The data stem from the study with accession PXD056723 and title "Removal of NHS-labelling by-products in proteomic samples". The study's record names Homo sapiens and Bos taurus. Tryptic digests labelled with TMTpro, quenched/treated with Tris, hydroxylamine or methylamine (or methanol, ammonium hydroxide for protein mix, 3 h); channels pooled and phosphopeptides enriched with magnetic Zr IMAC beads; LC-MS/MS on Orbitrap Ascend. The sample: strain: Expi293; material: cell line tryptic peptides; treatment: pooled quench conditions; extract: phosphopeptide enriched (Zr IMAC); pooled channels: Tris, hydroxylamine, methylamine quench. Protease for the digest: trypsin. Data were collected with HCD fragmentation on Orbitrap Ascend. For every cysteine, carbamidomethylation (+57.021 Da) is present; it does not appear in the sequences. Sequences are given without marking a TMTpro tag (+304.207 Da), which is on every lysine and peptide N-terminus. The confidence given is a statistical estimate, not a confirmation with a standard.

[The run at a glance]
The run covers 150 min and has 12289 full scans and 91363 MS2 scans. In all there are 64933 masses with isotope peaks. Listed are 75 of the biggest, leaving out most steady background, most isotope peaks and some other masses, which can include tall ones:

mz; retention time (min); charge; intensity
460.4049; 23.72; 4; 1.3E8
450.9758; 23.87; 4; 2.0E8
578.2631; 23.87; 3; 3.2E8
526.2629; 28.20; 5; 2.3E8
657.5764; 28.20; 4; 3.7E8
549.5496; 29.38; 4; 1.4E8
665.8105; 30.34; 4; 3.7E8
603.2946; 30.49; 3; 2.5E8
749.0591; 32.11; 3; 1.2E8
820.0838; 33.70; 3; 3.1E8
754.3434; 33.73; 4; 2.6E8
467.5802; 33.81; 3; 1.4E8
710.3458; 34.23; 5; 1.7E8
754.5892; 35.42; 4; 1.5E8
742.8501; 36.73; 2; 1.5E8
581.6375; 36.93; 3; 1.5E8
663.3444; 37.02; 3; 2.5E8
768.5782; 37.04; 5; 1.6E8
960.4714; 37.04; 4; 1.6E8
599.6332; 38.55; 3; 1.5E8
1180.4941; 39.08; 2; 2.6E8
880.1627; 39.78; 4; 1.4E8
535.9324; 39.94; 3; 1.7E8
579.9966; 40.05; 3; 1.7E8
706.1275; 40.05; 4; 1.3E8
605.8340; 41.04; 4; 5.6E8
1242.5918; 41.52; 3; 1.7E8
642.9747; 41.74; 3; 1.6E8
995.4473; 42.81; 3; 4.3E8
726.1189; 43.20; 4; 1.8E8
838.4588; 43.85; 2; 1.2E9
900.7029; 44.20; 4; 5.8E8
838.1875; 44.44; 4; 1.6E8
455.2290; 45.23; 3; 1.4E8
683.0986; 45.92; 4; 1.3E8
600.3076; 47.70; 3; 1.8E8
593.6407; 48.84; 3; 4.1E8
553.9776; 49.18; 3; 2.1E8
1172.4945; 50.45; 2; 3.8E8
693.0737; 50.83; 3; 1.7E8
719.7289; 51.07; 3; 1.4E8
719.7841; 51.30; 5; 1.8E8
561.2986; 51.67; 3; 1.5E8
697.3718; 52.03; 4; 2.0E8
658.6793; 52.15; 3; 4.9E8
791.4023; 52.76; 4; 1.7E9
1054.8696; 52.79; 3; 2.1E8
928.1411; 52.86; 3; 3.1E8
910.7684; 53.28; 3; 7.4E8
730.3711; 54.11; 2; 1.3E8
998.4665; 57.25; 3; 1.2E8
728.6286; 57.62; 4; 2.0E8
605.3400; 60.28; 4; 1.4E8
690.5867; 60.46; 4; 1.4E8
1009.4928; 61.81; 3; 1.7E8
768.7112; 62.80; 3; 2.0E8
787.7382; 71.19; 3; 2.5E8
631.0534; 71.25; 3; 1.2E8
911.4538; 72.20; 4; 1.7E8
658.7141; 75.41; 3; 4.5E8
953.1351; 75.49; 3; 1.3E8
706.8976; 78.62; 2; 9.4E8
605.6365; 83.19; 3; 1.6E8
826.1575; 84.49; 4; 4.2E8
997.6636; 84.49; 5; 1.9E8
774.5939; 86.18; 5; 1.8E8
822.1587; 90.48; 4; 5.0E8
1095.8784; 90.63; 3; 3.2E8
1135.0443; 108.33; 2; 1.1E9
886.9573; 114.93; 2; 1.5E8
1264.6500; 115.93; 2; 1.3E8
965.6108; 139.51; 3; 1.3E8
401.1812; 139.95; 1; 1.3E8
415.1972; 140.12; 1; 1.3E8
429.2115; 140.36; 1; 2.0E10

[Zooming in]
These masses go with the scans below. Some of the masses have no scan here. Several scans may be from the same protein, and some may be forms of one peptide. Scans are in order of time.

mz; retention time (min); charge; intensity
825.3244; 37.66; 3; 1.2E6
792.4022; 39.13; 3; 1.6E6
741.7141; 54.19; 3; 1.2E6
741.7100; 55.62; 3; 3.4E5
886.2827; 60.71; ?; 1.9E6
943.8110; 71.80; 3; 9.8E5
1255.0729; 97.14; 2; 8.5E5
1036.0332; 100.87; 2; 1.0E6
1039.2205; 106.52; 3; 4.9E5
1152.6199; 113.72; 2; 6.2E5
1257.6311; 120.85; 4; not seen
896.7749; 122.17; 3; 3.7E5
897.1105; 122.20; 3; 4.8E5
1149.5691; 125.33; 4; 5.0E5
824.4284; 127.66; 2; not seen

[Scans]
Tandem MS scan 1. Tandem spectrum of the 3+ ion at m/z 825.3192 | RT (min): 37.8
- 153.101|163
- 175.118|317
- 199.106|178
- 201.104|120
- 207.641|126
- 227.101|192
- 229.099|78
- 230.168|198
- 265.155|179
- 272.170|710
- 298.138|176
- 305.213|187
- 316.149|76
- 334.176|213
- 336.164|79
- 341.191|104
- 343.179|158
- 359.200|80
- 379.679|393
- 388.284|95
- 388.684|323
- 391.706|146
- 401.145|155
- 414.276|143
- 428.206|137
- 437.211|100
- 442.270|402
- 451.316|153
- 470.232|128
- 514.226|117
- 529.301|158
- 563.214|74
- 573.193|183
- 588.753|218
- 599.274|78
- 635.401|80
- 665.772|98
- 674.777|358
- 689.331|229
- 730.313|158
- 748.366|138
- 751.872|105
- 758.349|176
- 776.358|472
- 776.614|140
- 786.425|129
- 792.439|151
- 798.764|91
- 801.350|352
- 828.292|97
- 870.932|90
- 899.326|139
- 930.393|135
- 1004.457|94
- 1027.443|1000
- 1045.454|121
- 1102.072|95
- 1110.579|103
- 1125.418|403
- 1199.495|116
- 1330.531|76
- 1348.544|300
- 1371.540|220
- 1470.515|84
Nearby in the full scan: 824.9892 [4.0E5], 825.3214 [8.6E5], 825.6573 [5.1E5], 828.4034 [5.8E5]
Proposed sequence: HSCSPMGDGDPEAMEES[Phospho]PR selected as M+1 [good, 90%]
From: Ubiquitin carboxyl-terminal hydrolase 36 (USP36, Q9P275)
Fragment ions:
mz,ion
175.118,y1
199.106,int PE-CO
201.104,int PM-CO
227.101,int PE
229.099,int PM
265.155,b2²⁺
272.170,y2
298.138,int PEA
305.213,tag ion
336.164,b3-H2O²⁺
341.191,y3-H3PO4
379.679,b4-H2O²⁺
388.684,b4²⁺
401.145,int PMGD
414.276,a1
428.206,b5-H2O²⁺
437.211,b5²⁺
442.270,b1
470.232,y4-H3PO4
514.226,y9-H3PO4²⁺
529.301,b2
563.214,y9²⁺
573.193,int PMGDGD
588.753,b8²⁺
599.274,y5-H3PO4
665.772,b10-H2O²⁺
674.777,b10²⁺
689.331,b3
730.313,y6-H3PO4
748.366,a4
758.349,b4-H2O
776.358,b4
801.350,y7-H3PO4
828.292,y6
899.326,y7
930.393,y8-H3PO4
1004.457,b6
1027.443,y9-H3PO4
1125.418,y9
1199.495,y11-H3PO4
1330.531,b10-H2O
1348.544,b10
1371.540,y13-H3PO4

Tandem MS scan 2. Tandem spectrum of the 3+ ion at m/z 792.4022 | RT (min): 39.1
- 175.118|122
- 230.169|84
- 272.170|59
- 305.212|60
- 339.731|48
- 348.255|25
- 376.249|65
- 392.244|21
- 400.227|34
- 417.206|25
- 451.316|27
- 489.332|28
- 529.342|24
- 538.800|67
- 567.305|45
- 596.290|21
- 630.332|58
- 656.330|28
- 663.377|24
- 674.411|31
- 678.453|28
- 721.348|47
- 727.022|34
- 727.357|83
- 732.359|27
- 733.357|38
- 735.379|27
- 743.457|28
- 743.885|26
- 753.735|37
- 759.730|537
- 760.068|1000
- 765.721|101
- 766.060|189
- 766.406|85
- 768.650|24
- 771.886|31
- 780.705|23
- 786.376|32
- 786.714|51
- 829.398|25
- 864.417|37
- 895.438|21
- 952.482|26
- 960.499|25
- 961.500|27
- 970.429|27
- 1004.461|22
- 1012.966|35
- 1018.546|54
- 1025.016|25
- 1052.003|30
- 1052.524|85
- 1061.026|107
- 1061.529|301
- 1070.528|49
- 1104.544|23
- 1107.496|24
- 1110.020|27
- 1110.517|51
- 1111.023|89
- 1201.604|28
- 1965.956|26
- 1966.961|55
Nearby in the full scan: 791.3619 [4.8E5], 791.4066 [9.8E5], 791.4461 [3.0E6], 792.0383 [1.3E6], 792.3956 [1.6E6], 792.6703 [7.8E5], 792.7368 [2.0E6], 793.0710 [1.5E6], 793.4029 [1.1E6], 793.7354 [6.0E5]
Proposed sequence: ALGQAASDNS[Phospho]GPEDAKR [good, 90%]
From: BOS complex subunit NOMO2 (NOMO2, Q5JPE7) (or a close relative)
Fragment ions:
mz,ion
175.118,y1
305.212,tag ion
339.731,y3²⁺
348.255,a1
376.249,b1
489.332,b2
538.800,y7²⁺
630.332,y9-H3PO4²⁺
674.411,b4
678.453,y3
759.730,prec-H3PO4³⁺
760.068,prec-H3PO4³⁺ isotope
786.714,prec-NH3³⁺
1018.546,b8
1201.604,b10-H3PO4

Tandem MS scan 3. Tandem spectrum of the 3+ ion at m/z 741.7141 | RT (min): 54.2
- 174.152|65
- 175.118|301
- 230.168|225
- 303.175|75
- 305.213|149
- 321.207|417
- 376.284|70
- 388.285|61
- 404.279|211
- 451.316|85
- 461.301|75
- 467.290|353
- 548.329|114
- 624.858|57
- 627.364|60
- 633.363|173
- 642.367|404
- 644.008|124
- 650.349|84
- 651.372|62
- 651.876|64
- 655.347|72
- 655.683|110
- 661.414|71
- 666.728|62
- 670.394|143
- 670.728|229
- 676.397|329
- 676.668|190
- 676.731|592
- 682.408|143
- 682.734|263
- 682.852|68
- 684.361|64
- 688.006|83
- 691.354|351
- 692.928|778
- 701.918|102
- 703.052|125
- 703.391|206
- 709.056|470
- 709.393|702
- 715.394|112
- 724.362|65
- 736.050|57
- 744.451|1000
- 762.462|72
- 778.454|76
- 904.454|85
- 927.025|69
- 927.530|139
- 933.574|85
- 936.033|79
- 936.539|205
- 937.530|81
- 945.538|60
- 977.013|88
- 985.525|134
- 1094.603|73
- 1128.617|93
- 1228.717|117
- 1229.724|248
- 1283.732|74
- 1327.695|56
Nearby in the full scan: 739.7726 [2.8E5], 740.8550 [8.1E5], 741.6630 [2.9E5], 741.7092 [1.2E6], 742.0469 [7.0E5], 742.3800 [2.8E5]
Proposed sequence: VGSLT[Phospho]PPSS[Phospho]PKTQR [good, 85%]; or VGSLT[Phospho]PPS[Phospho]SPKTQR [speculative, 15%]
From: AP2-associated protein kinase 1 (AAK1, Q2M2I8)
Fragment ions for the first candidate:
mz,ion
175.118,y1
303.175,y2
305.213,tag ion
376.284,a1
404.279,b1
461.301,b2
467.290,y5²⁺
548.329,b3
642.367,y9-H3PO4²⁺
661.414,b4
691.354,y9²⁺
709.056,prec-H3PO4³⁺
709.393,prec-H3PO4³⁺ isotope
744.451,b5-H3PO4
933.574,y5
1283.732,y9-H3PO4

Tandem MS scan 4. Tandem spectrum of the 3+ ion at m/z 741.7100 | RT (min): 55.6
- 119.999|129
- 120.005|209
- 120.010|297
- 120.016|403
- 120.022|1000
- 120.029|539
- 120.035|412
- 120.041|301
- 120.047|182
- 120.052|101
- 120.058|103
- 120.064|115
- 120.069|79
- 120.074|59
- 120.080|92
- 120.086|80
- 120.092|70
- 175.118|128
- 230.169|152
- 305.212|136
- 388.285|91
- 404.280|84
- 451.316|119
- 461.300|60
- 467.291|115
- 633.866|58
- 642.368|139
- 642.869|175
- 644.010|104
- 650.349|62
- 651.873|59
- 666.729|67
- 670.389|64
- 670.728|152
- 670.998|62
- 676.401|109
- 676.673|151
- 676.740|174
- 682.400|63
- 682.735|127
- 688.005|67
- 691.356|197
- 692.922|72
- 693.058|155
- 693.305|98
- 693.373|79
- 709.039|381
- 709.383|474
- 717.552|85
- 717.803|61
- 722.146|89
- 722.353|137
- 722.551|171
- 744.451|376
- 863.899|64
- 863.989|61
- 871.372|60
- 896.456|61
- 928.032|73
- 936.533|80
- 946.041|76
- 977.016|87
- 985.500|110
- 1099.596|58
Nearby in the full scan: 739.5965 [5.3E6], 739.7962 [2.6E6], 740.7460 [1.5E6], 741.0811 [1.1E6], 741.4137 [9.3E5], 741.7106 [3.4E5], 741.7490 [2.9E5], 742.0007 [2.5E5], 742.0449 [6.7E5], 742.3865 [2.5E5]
The same precursor as scan 3. The peaks in common include that scan's b1, b2, y1, y5²⁺ and y9²⁺.
Proposed sequence: VGSLT[Phospho]PPSS[Phospho]PKTQR [tentative, 60%]; or VGSLT[Phospho]PPS[Phospho]SPKTQR [speculative, 20%]; or VGS[Phospho]LTPPSS[Phospho]PKTQR [speculative, 5%]
From: AP2-associated protein kinase 1 (AAK1, Q2M2I8)
Fragment ions for the first candidate:
mz,ion
175.118,y1
305.212,tag ion
404.280,b1
461.300,b2
467.291,y5²⁺
642.368,y9-H3PO4²⁺
642.869,y9-H3PO4²⁺ isotope
691.356,y9²⁺
744.451,b5-H3PO4

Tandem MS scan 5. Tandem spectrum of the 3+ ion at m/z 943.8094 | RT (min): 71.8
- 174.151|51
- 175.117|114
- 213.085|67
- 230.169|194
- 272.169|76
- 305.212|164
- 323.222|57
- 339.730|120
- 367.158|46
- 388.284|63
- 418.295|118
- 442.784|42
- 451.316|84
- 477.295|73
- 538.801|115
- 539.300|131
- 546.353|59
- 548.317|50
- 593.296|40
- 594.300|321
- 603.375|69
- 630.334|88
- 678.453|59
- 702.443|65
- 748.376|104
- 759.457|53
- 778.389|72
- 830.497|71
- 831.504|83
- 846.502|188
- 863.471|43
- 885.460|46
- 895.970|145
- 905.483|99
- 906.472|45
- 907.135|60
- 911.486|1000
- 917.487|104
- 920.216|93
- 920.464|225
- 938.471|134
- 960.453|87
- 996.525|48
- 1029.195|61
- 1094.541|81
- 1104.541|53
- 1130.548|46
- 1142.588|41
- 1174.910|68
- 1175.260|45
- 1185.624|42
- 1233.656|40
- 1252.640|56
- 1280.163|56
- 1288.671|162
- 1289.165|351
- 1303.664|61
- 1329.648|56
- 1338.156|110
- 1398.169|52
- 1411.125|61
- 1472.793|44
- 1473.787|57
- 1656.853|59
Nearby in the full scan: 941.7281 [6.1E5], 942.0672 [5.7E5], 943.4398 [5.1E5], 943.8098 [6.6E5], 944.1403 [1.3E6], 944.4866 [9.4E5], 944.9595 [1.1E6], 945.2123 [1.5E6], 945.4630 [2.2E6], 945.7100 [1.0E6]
Compared with scan 2, the neutral mass is about 454.22 Da heavier. The peaks in common include that scan's y1, y3, y3²⁺ and y7²⁺. Moved by the same mass: that scan's b8 to 1472.793 (b13 here).
Proposed sequence: LQGVGALGQAASDNS[Phospho]GPEDAKR [good, 85%]
From: BOS complex subunit NOMO2 (NOMO2, Q5JPE7) (or a close relative)
Fragment ions:
mz,ion
175.117,y1
305.212,tag ion
339.730,y3²⁺
418.295,b1
538.801,y7²⁺
539.300,y7²⁺ isotope
546.353,b2
603.375,b3
630.334,y9-H3PO4²⁺
678.453,y3
702.443,b4
759.457,b5
830.497,b6
1472.793,b13
1473.787,b13 isotope

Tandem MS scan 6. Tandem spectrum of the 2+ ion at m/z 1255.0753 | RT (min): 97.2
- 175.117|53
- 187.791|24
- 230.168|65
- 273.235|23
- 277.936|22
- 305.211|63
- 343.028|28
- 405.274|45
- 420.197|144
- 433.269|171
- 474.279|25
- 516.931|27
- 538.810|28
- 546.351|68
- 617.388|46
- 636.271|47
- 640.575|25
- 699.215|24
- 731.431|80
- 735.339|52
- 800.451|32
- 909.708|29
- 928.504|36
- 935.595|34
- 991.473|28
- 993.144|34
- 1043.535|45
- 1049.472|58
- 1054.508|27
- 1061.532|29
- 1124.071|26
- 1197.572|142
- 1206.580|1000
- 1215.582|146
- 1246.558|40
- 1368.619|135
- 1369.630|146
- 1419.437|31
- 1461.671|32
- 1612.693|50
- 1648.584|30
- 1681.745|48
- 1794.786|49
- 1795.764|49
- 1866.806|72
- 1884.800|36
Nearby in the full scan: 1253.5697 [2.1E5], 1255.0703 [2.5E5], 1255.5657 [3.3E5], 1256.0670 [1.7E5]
Proposed sequence: QIANS[Phospho]QDGYVWQVTDMNR [firm, 99%]
From: RNA-binding protein RO60 (RO60, P10155)
Fragment ions:
mz,ion
175.117,y1
305.211,tag ion
405.274,a1
420.197,y3
433.269,b1
546.351,b2
617.388,b3
636.271,y5
731.431,b4
735.339,y6
800.451,b5-H3PO4
928.504,b6-H3PO4
1043.535,b7-H3PO4
1049.472,y8
1246.558,prec-NH3²⁺
1368.619,y11
1369.630,y11 isotope

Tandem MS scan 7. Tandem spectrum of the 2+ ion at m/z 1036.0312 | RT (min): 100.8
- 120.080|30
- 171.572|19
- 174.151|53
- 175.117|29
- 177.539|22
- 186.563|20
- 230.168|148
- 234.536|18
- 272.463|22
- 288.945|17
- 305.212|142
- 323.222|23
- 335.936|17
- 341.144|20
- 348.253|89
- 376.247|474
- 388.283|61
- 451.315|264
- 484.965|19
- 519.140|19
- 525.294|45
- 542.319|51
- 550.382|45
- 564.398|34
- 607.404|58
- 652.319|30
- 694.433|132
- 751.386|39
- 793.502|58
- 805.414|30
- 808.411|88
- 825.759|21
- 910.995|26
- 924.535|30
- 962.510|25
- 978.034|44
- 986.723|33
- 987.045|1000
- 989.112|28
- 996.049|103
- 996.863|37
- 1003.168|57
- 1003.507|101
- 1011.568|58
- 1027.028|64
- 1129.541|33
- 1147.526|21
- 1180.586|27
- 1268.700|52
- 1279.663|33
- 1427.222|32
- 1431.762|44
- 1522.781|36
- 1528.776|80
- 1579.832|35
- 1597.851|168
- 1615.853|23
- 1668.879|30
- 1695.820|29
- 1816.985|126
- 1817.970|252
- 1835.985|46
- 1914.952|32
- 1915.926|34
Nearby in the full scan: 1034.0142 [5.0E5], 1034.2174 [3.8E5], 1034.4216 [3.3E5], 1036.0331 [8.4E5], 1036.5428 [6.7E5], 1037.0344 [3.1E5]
Proposed sequence: APS[Phospho]YSGLSMVSGVK [firm, 99%]
From: Spastin (SPAST, Q9UBP0)
Fragment ions:
mz,ion
305.212,tag ion
348.253,a1
376.247,b1
451.315,y1
542.319,b3-H3PO4
550.382,y2
607.404,y3
694.433,y4
793.502,y5
924.535,y6
962.510,b7-H3PO4
987.045,prec-H3PO4²⁺
1011.568,y7
1027.028,prec-H2O²⁺
1147.526,b8
1180.586,b9-H3PO4
1268.700,y10
1279.663,b10-H3PO4
1431.762,y11
1522.781,b13-H3PO4
1597.851,y13-H3PO4
1695.820,y13

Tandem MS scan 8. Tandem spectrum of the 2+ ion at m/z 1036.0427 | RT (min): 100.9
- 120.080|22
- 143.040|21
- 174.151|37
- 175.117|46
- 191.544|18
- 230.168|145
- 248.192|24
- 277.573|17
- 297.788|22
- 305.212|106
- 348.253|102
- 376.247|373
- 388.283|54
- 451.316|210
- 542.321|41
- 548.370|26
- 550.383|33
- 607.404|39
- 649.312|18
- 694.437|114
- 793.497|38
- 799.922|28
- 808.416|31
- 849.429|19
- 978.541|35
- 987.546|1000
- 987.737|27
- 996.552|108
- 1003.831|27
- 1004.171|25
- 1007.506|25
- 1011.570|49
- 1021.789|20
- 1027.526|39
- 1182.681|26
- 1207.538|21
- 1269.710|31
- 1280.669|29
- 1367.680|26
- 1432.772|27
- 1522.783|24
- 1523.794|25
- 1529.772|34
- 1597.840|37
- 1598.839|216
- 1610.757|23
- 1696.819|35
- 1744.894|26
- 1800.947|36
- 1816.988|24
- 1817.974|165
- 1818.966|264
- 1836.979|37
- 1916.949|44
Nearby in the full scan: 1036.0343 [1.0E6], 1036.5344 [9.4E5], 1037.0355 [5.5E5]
The same precursor as scan 7 and at about the same time. The peaks in common include scan 7's b1, y1, y2, y3, y4, y5 and y7.
Proposed sequence: APS[Phospho]YSGLSMVSGVK [fair, 75%]; or APSYS[Phospho]GLSMVSGVK [speculative, 25%]
From: Spastin (SPAST, Q9UBP0)
Fragment ions for the first candidate:
mz,ion
305.212,tag ion
348.253,a1
376.247,b1
451.316,y1
542.321,b3-H3PO4
550.383,y2
607.404,y3
694.437,y4
793.497,y5
849.429,b6-H3PO4
1011.570,y7
1027.526,prec-NH3²⁺
1522.783,b13-H3PO4
1523.794,b13-H3PO4 isotope
1597.840,y13-H3PO4

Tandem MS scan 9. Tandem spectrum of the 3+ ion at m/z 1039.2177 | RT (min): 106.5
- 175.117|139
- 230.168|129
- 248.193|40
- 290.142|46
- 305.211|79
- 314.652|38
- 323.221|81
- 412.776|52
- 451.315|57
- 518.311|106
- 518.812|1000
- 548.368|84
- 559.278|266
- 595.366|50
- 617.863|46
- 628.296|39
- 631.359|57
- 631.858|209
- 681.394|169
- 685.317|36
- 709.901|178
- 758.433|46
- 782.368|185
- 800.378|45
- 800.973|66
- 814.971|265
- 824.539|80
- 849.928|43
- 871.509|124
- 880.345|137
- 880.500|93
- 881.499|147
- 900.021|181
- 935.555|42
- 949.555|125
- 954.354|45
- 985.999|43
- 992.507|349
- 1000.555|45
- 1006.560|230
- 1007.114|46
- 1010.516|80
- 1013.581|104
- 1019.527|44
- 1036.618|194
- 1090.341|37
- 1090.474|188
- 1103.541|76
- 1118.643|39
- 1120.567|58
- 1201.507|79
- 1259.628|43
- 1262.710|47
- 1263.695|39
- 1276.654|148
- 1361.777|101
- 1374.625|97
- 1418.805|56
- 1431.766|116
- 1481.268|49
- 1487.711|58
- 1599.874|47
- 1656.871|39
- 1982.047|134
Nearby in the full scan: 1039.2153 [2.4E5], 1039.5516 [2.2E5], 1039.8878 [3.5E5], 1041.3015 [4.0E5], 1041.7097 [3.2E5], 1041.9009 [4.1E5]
Proposed sequence: SKPDPEVGPLLGVQPLPGS[Phospho]PTADR [firm, 98%]
From: Zinc finger and BTB domain-containing protein 3 (ZBTB3, Q9H5J0)
Fragment ions:
mz,ion
175.117,y1
290.142,y2
305.211,tag ion
314.652,y6-H3PO4²⁺
412.776,b2²⁺
518.812,b4²⁺
559.278,y5
628.296,y6-H3PO4
631.858,b6²⁺
681.394,b7²⁺
685.317,y7-H3PO4
709.901,b8²⁺
758.433,b9²⁺
782.368,y8-H3PO4
814.971,b10²⁺
824.539,b2
871.509,b11²⁺
880.345,y8
900.021,b12²⁺
949.555,b13²⁺
992.507,y10-H3PO4
1006.560,prec-H3PO4³⁺
1013.581,b14²⁺
1036.618,b4
1090.474,y10
1118.643,b16²⁺
1120.567,y11-H3PO4
1201.507,y11-NH3
1262.710,b6
1276.654,y13-H3PO4
1361.777,b7
1374.625,y13
1418.805,b8
1487.711,y14
1599.874,y16-H3PO4
1982.047,y20-H3PO4

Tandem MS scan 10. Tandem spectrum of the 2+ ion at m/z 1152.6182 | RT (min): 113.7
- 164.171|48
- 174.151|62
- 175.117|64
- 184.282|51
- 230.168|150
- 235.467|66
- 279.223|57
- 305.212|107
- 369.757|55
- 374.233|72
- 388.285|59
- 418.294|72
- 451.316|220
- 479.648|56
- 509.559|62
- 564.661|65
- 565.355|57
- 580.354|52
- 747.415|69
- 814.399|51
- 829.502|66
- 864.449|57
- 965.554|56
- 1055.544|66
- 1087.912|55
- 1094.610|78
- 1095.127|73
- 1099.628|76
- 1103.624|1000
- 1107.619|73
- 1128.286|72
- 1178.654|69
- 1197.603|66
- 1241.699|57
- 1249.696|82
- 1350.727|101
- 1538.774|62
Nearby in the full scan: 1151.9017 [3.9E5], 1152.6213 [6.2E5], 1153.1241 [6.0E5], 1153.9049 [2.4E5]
Proposed sequence: S[Phospho]TQLLQAAAAEASLNK [good, 90%]; or ST[Phospho]QLLQAAAAEASLNK [speculative, 5%]
From: AP2-associated protein kinase 1 (AAK1, Q2M2I8)
Fragment ions for the first candidate:
mz,ion
305.212,tag ion
451.316,y1
565.355,y2
814.399,b4
829.502,b5-H3PO4
965.554,y6
1055.544,b6
1099.628,b8-H3PO4
1103.624,prec-H3PO4²⁺
1107.619,y8
1178.654,y9
1197.603,b8
1241.699,b10-H3PO4
1249.696,y10

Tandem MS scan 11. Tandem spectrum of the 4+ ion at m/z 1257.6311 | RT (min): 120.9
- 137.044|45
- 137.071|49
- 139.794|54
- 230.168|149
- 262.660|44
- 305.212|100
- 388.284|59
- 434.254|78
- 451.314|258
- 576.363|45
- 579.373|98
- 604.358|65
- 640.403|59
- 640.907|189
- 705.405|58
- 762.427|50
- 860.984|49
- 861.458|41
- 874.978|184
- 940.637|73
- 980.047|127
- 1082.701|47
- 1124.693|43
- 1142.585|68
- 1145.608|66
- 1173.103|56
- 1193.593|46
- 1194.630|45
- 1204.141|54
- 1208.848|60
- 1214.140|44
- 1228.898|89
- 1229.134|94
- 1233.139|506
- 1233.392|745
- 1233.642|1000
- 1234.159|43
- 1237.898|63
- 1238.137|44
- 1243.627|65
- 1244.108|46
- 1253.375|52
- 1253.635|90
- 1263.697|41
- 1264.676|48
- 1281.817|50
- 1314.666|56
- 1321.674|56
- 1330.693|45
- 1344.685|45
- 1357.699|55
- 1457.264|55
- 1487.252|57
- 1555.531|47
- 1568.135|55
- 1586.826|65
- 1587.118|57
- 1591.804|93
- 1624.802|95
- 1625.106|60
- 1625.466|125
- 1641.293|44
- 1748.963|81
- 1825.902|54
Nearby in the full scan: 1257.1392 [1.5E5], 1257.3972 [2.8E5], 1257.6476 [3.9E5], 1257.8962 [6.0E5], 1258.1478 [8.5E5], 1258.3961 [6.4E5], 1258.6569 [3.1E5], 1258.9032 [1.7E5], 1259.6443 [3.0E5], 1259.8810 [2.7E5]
Proposed sequence: EGITGPPADSSKPIGPDDAIDALSSDFTCGS[Phospho]PTAAGKK [tentative, 55%]; or EGITGPPADSSKPIGPDDAIDALSS[Phospho]DFTCGSPTAAGKK [speculative, 15%]; or EGITGPPADSSKPIGPDDAIDALS[Phospho]SDFTCGSPTAAGKK [speculative, 10%]; or EGITGPPADSSKPIGPDDAIDALSSDFT[Phospho]CGSPTAAGKK [speculative, 5%]
From: Calpastatin (CAST, P20810)
Fragment ions for the first candidate:
mz,ion
305.212,tag ion
434.254,b1
451.314,y1
576.363,a3
604.358,b3
640.907,y7²⁺
705.405,b4
762.427,b5
874.978,b12²⁺
940.637,y3
980.047,b14²⁺
1082.701,y5
1142.585,b9
1193.593,y17²⁺
1233.139,prec-H3PO4⁴⁺
1233.392,prec-H3PO4⁴⁺ isotope
1233.642,prec-H3PO4⁴⁺ 2nd isotope
1253.375,prec-NH3⁴⁺
1253.635,prec-NH3⁴⁺ isotope
1321.674,b21²⁺
1457.264,b24²⁺
1748.963,b12

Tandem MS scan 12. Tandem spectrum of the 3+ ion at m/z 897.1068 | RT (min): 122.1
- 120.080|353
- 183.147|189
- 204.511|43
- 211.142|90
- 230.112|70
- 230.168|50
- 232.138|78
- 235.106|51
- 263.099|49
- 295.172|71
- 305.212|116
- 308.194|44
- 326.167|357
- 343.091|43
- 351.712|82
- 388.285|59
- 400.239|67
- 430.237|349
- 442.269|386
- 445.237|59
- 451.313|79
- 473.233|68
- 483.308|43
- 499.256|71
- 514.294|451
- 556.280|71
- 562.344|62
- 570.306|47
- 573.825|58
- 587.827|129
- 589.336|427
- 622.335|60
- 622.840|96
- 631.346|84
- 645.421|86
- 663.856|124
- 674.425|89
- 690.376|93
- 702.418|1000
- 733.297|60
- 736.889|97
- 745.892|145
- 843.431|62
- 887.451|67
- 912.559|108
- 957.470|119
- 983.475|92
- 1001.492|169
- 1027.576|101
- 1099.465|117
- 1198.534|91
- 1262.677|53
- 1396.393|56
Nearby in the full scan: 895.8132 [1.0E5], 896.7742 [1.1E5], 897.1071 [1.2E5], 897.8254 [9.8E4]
Proposed sequence: HFLPLDFSTQVNSSLTS[Phospho]PTGR selected as M+1 [good, 90%]; or HFLPLDFSTQVNSS[Phospho]LTSPTGR selected as M+1 [speculative, 5%]
From: Retinoic acid receptor RXR-alpha (RXRA, P19793)
Fragment ions for the first candidate:
mz,ion
120.080,F immonium
183.147,int LP-CO
211.142,int LP
230.112,int TQ
232.138,y2
235.106,int FS
263.099,int DF
295.172,b2²⁺
305.212,tag ion
326.167,int PLD
351.712,b3²⁺
400.239,b4²⁺
430.237,y4
442.269,b1
473.233,int PLDF
499.256,y5-H3PO4
514.294,b6²⁺
587.827,b7²⁺
589.336,b2
622.335,b8-H2O²⁺
622.840,b8-H2O²⁺ isotope
631.346,b8²⁺
674.425,a3
702.418,b3
736.889,b10-H2O²⁺
745.892,b10²⁺
887.451,y9-H3PO4
912.559,b5
1001.492,y10-H3PO4
1027.576,b6
1099.465,y10
1198.534,y11

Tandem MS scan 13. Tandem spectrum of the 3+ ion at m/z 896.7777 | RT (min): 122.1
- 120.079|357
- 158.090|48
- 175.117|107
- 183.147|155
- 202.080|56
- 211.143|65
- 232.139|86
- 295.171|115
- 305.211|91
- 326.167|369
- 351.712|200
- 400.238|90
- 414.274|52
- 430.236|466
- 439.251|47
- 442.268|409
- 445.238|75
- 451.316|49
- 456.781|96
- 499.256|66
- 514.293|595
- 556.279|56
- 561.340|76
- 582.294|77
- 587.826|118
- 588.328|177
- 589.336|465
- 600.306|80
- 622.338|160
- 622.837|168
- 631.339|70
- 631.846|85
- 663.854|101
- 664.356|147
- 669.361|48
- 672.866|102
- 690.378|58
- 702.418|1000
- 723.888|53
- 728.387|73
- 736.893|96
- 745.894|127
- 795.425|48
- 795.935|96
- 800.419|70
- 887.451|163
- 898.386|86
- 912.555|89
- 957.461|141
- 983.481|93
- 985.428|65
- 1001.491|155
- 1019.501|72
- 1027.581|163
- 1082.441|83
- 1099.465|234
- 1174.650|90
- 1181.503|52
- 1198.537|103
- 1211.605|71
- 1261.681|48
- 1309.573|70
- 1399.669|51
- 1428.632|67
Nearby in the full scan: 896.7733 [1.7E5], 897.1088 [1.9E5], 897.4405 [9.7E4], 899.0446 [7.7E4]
Proposed sequence: HFLPLDFSTQVNSSLTS[Phospho]PTGR [firm, 98%]
From: Retinoic acid receptor RXR-alpha (RXRA, P19793)
Fragment ions:
mz,ion
120.079,F immonium
158.090,y1-NH3
175.117,y1
183.147,int LP-CO
202.080,int NS
211.143,int LP
232.139,y2
295.171,b2²⁺
305.211,tag ion
326.167,int PLD
351.712,b3²⁺
400.238,b4²⁺
414.274,a1
430.236,y4
439.251,int LPLD
442.268,b1
456.781,b5²⁺
499.256,y5-H3PO4
514.293,b6²⁺
561.340,a2
587.826,b7²⁺
589.336,b2
600.306,y6-H3PO4
622.338,b8-H2O²⁺
622.837,b8-H2O²⁺ isotope
631.339,b8²⁺
631.846,b8²⁺ isotope
672.866,b9-H2O²⁺
702.418,b3
736.893,b10-H2O²⁺
745.894,b10²⁺
795.425,b11²⁺
800.419,y8-H3PO4
887.451,y9-H3PO4
898.386,y8
912.555,b5
985.428,y9
1001.491,y10-H3PO4
1027.581,b6
1082.441,y10-NH3
1099.465,y10
1174.650,b7
1181.503,y11-NH3
1198.537,y11
1261.681,b8
1309.573,y12-NH3

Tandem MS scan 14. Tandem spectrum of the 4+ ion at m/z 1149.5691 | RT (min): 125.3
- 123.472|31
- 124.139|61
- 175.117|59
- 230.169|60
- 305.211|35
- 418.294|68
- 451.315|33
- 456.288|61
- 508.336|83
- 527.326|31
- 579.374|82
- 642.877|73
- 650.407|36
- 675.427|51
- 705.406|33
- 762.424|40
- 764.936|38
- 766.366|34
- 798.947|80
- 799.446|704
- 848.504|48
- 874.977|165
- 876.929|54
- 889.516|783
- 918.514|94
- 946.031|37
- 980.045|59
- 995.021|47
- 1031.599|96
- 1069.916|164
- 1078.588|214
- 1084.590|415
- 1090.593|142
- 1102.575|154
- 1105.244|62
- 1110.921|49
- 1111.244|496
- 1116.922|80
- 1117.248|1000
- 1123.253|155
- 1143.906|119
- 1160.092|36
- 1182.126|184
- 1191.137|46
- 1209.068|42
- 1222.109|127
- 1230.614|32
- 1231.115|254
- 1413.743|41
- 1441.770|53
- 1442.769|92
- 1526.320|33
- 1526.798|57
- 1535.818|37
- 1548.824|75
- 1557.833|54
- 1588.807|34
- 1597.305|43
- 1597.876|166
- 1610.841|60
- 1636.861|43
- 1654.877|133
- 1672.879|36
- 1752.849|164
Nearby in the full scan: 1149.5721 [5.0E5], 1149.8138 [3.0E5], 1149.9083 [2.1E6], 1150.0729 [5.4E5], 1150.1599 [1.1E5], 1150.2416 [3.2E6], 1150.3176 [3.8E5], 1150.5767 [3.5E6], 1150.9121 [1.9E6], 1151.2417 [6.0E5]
Proposed sequence: EGITGPPADSSKPIGPDDAIDALSSDFTCGS[Phospho]PTAAGK [fair, 70%]; or EGITGPPADSSKPIGPDDAIDALSS[Phospho]DFTCGSPTAAGK [speculative, 5%]; or EGITGPPADSSKPIGPDDAIDALS[Phospho]SDFTCGSPTAAGK [speculative, 5%]; or EGITGPPADSSKPIGPDDAIDALSSDFT[Phospho]CGSPTAAGK [speculative, 5%]
From: Calpastatin (CAST, P20810)
Fragment ions for the first candidate:
mz,ion
305.211,tag ion
451.315,y1
508.336,y2
579.374,y3
650.407,y4
705.406,b4
762.424,b5
848.504,y6
874.977,b12²⁺
980.045,b14²⁺
1413.743,b23²⁺

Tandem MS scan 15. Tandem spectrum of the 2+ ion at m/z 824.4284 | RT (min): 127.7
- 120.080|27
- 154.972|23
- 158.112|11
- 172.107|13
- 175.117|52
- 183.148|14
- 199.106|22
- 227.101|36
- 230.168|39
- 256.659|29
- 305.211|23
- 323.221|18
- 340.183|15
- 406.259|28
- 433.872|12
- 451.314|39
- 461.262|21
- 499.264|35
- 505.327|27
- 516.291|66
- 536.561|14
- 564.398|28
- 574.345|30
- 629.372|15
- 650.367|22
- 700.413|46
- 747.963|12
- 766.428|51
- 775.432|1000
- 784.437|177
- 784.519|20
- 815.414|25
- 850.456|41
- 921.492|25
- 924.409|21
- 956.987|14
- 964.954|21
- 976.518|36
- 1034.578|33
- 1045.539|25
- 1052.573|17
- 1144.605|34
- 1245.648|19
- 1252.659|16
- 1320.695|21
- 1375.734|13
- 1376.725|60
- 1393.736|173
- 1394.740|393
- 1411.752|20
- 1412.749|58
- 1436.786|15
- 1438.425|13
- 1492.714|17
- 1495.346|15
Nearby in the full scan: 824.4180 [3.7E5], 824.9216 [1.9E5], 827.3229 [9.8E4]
Proposed sequence: TVS[Phospho]FEALPIMR [firm, 99%]
From: Serine/threonine-protein phosphatase 6 regulatory ankyrin repeat subunit A (ANKRD28, O15084)
Fragment ions:
mz,ion
120.080,F immonium
175.117,y1
305.211,tag ion
406.259,b1
499.264,y4-NH3
505.327,b2
516.291,y4
574.345,b3-H3PO4
629.372,y5
700.413,y6
775.432,prec-H3PO4²⁺
815.414,prec-H2O²⁺
850.456,b5-H3PO4
921.492,b6-H3PO4
976.518,y8
1034.578,b7-H3PO4
1045.539,y9-H3PO4
1144.605,y10-H3PO4

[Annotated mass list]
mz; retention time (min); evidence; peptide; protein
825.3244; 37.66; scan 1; HSCSPMGDGDPEAMEES[Phospho]PR selected as M+1; USP36
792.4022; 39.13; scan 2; ALGQAASDNS[Phospho]GPEDAKR; NOMO2 (or a close relative)
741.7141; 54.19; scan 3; VGSLT[Phospho]PPSS[Phospho]PKTQR (site uncertain); AAK1
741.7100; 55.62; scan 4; VGSLT[Phospho]PPSS[Phospho]PKTQR (site uncertain); AAK1
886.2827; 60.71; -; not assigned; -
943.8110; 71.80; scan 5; LQGVGALGQAASDNS[Phospho]GPEDAKR; NOMO2 (or a close relative)
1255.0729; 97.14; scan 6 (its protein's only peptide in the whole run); QIANS[Phospho]QDGYVWQVTDMNR; RO60 (rests on one peptide)
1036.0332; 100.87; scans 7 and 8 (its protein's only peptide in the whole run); APS[Phospho]YSGLSMVSGVK; SPAST (rests on one peptide)
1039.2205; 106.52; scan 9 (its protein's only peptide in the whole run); SKPDPEVGPLLGVQPLPGS[Phospho]PTADR; ZBTB3 (rests on one peptide)
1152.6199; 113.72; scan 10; S[Phospho]TQLLQAAAAEASLNK (site uncertain); AAK1
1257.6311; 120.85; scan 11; EGITGPPADSSKPIGPDDAIDALSSDFTCGS[Phospho]PTAAGKK (site uncertain); CAST
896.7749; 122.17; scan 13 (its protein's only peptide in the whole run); HFLPLDFSTQVNSSLTS[Phospho]PTGR; RXRA (rests on one peptide)
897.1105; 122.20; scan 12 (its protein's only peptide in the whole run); HFLPLDFSTQVNSSLTS[Phospho]PTGR selected as M+1 (site uncertain); RXRA (rests on one peptide)
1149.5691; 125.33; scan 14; EGITGPPADSSKPIGPDDAIDALSSDFTCGS[Phospho]PTAAGK (site uncertain); CAST
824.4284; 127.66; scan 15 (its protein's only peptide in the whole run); TVS[Phospho]FEALPIMR; ANKRD28 (rests on one peptide)

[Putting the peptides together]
- Scans 2 and 5: 2 peptides of BOS complex subunit NOMO2 (NOMO2, Q5JPE7). These scans cover residues 1191-1212 of its 1267 residues. Each could also come from a close relative.
- Scans 3, 4 and 10: 2 peptides of AP2-associated protein kinase 1 (AAK1, Q2M2I8). These scans cover residues 616-629 and 652-667 of its 961 residues.
- Scans 11 and 14: 2 peptides of Calpastatin (CAST, P20810). These scans cover residues 213-250 of its 708 residues.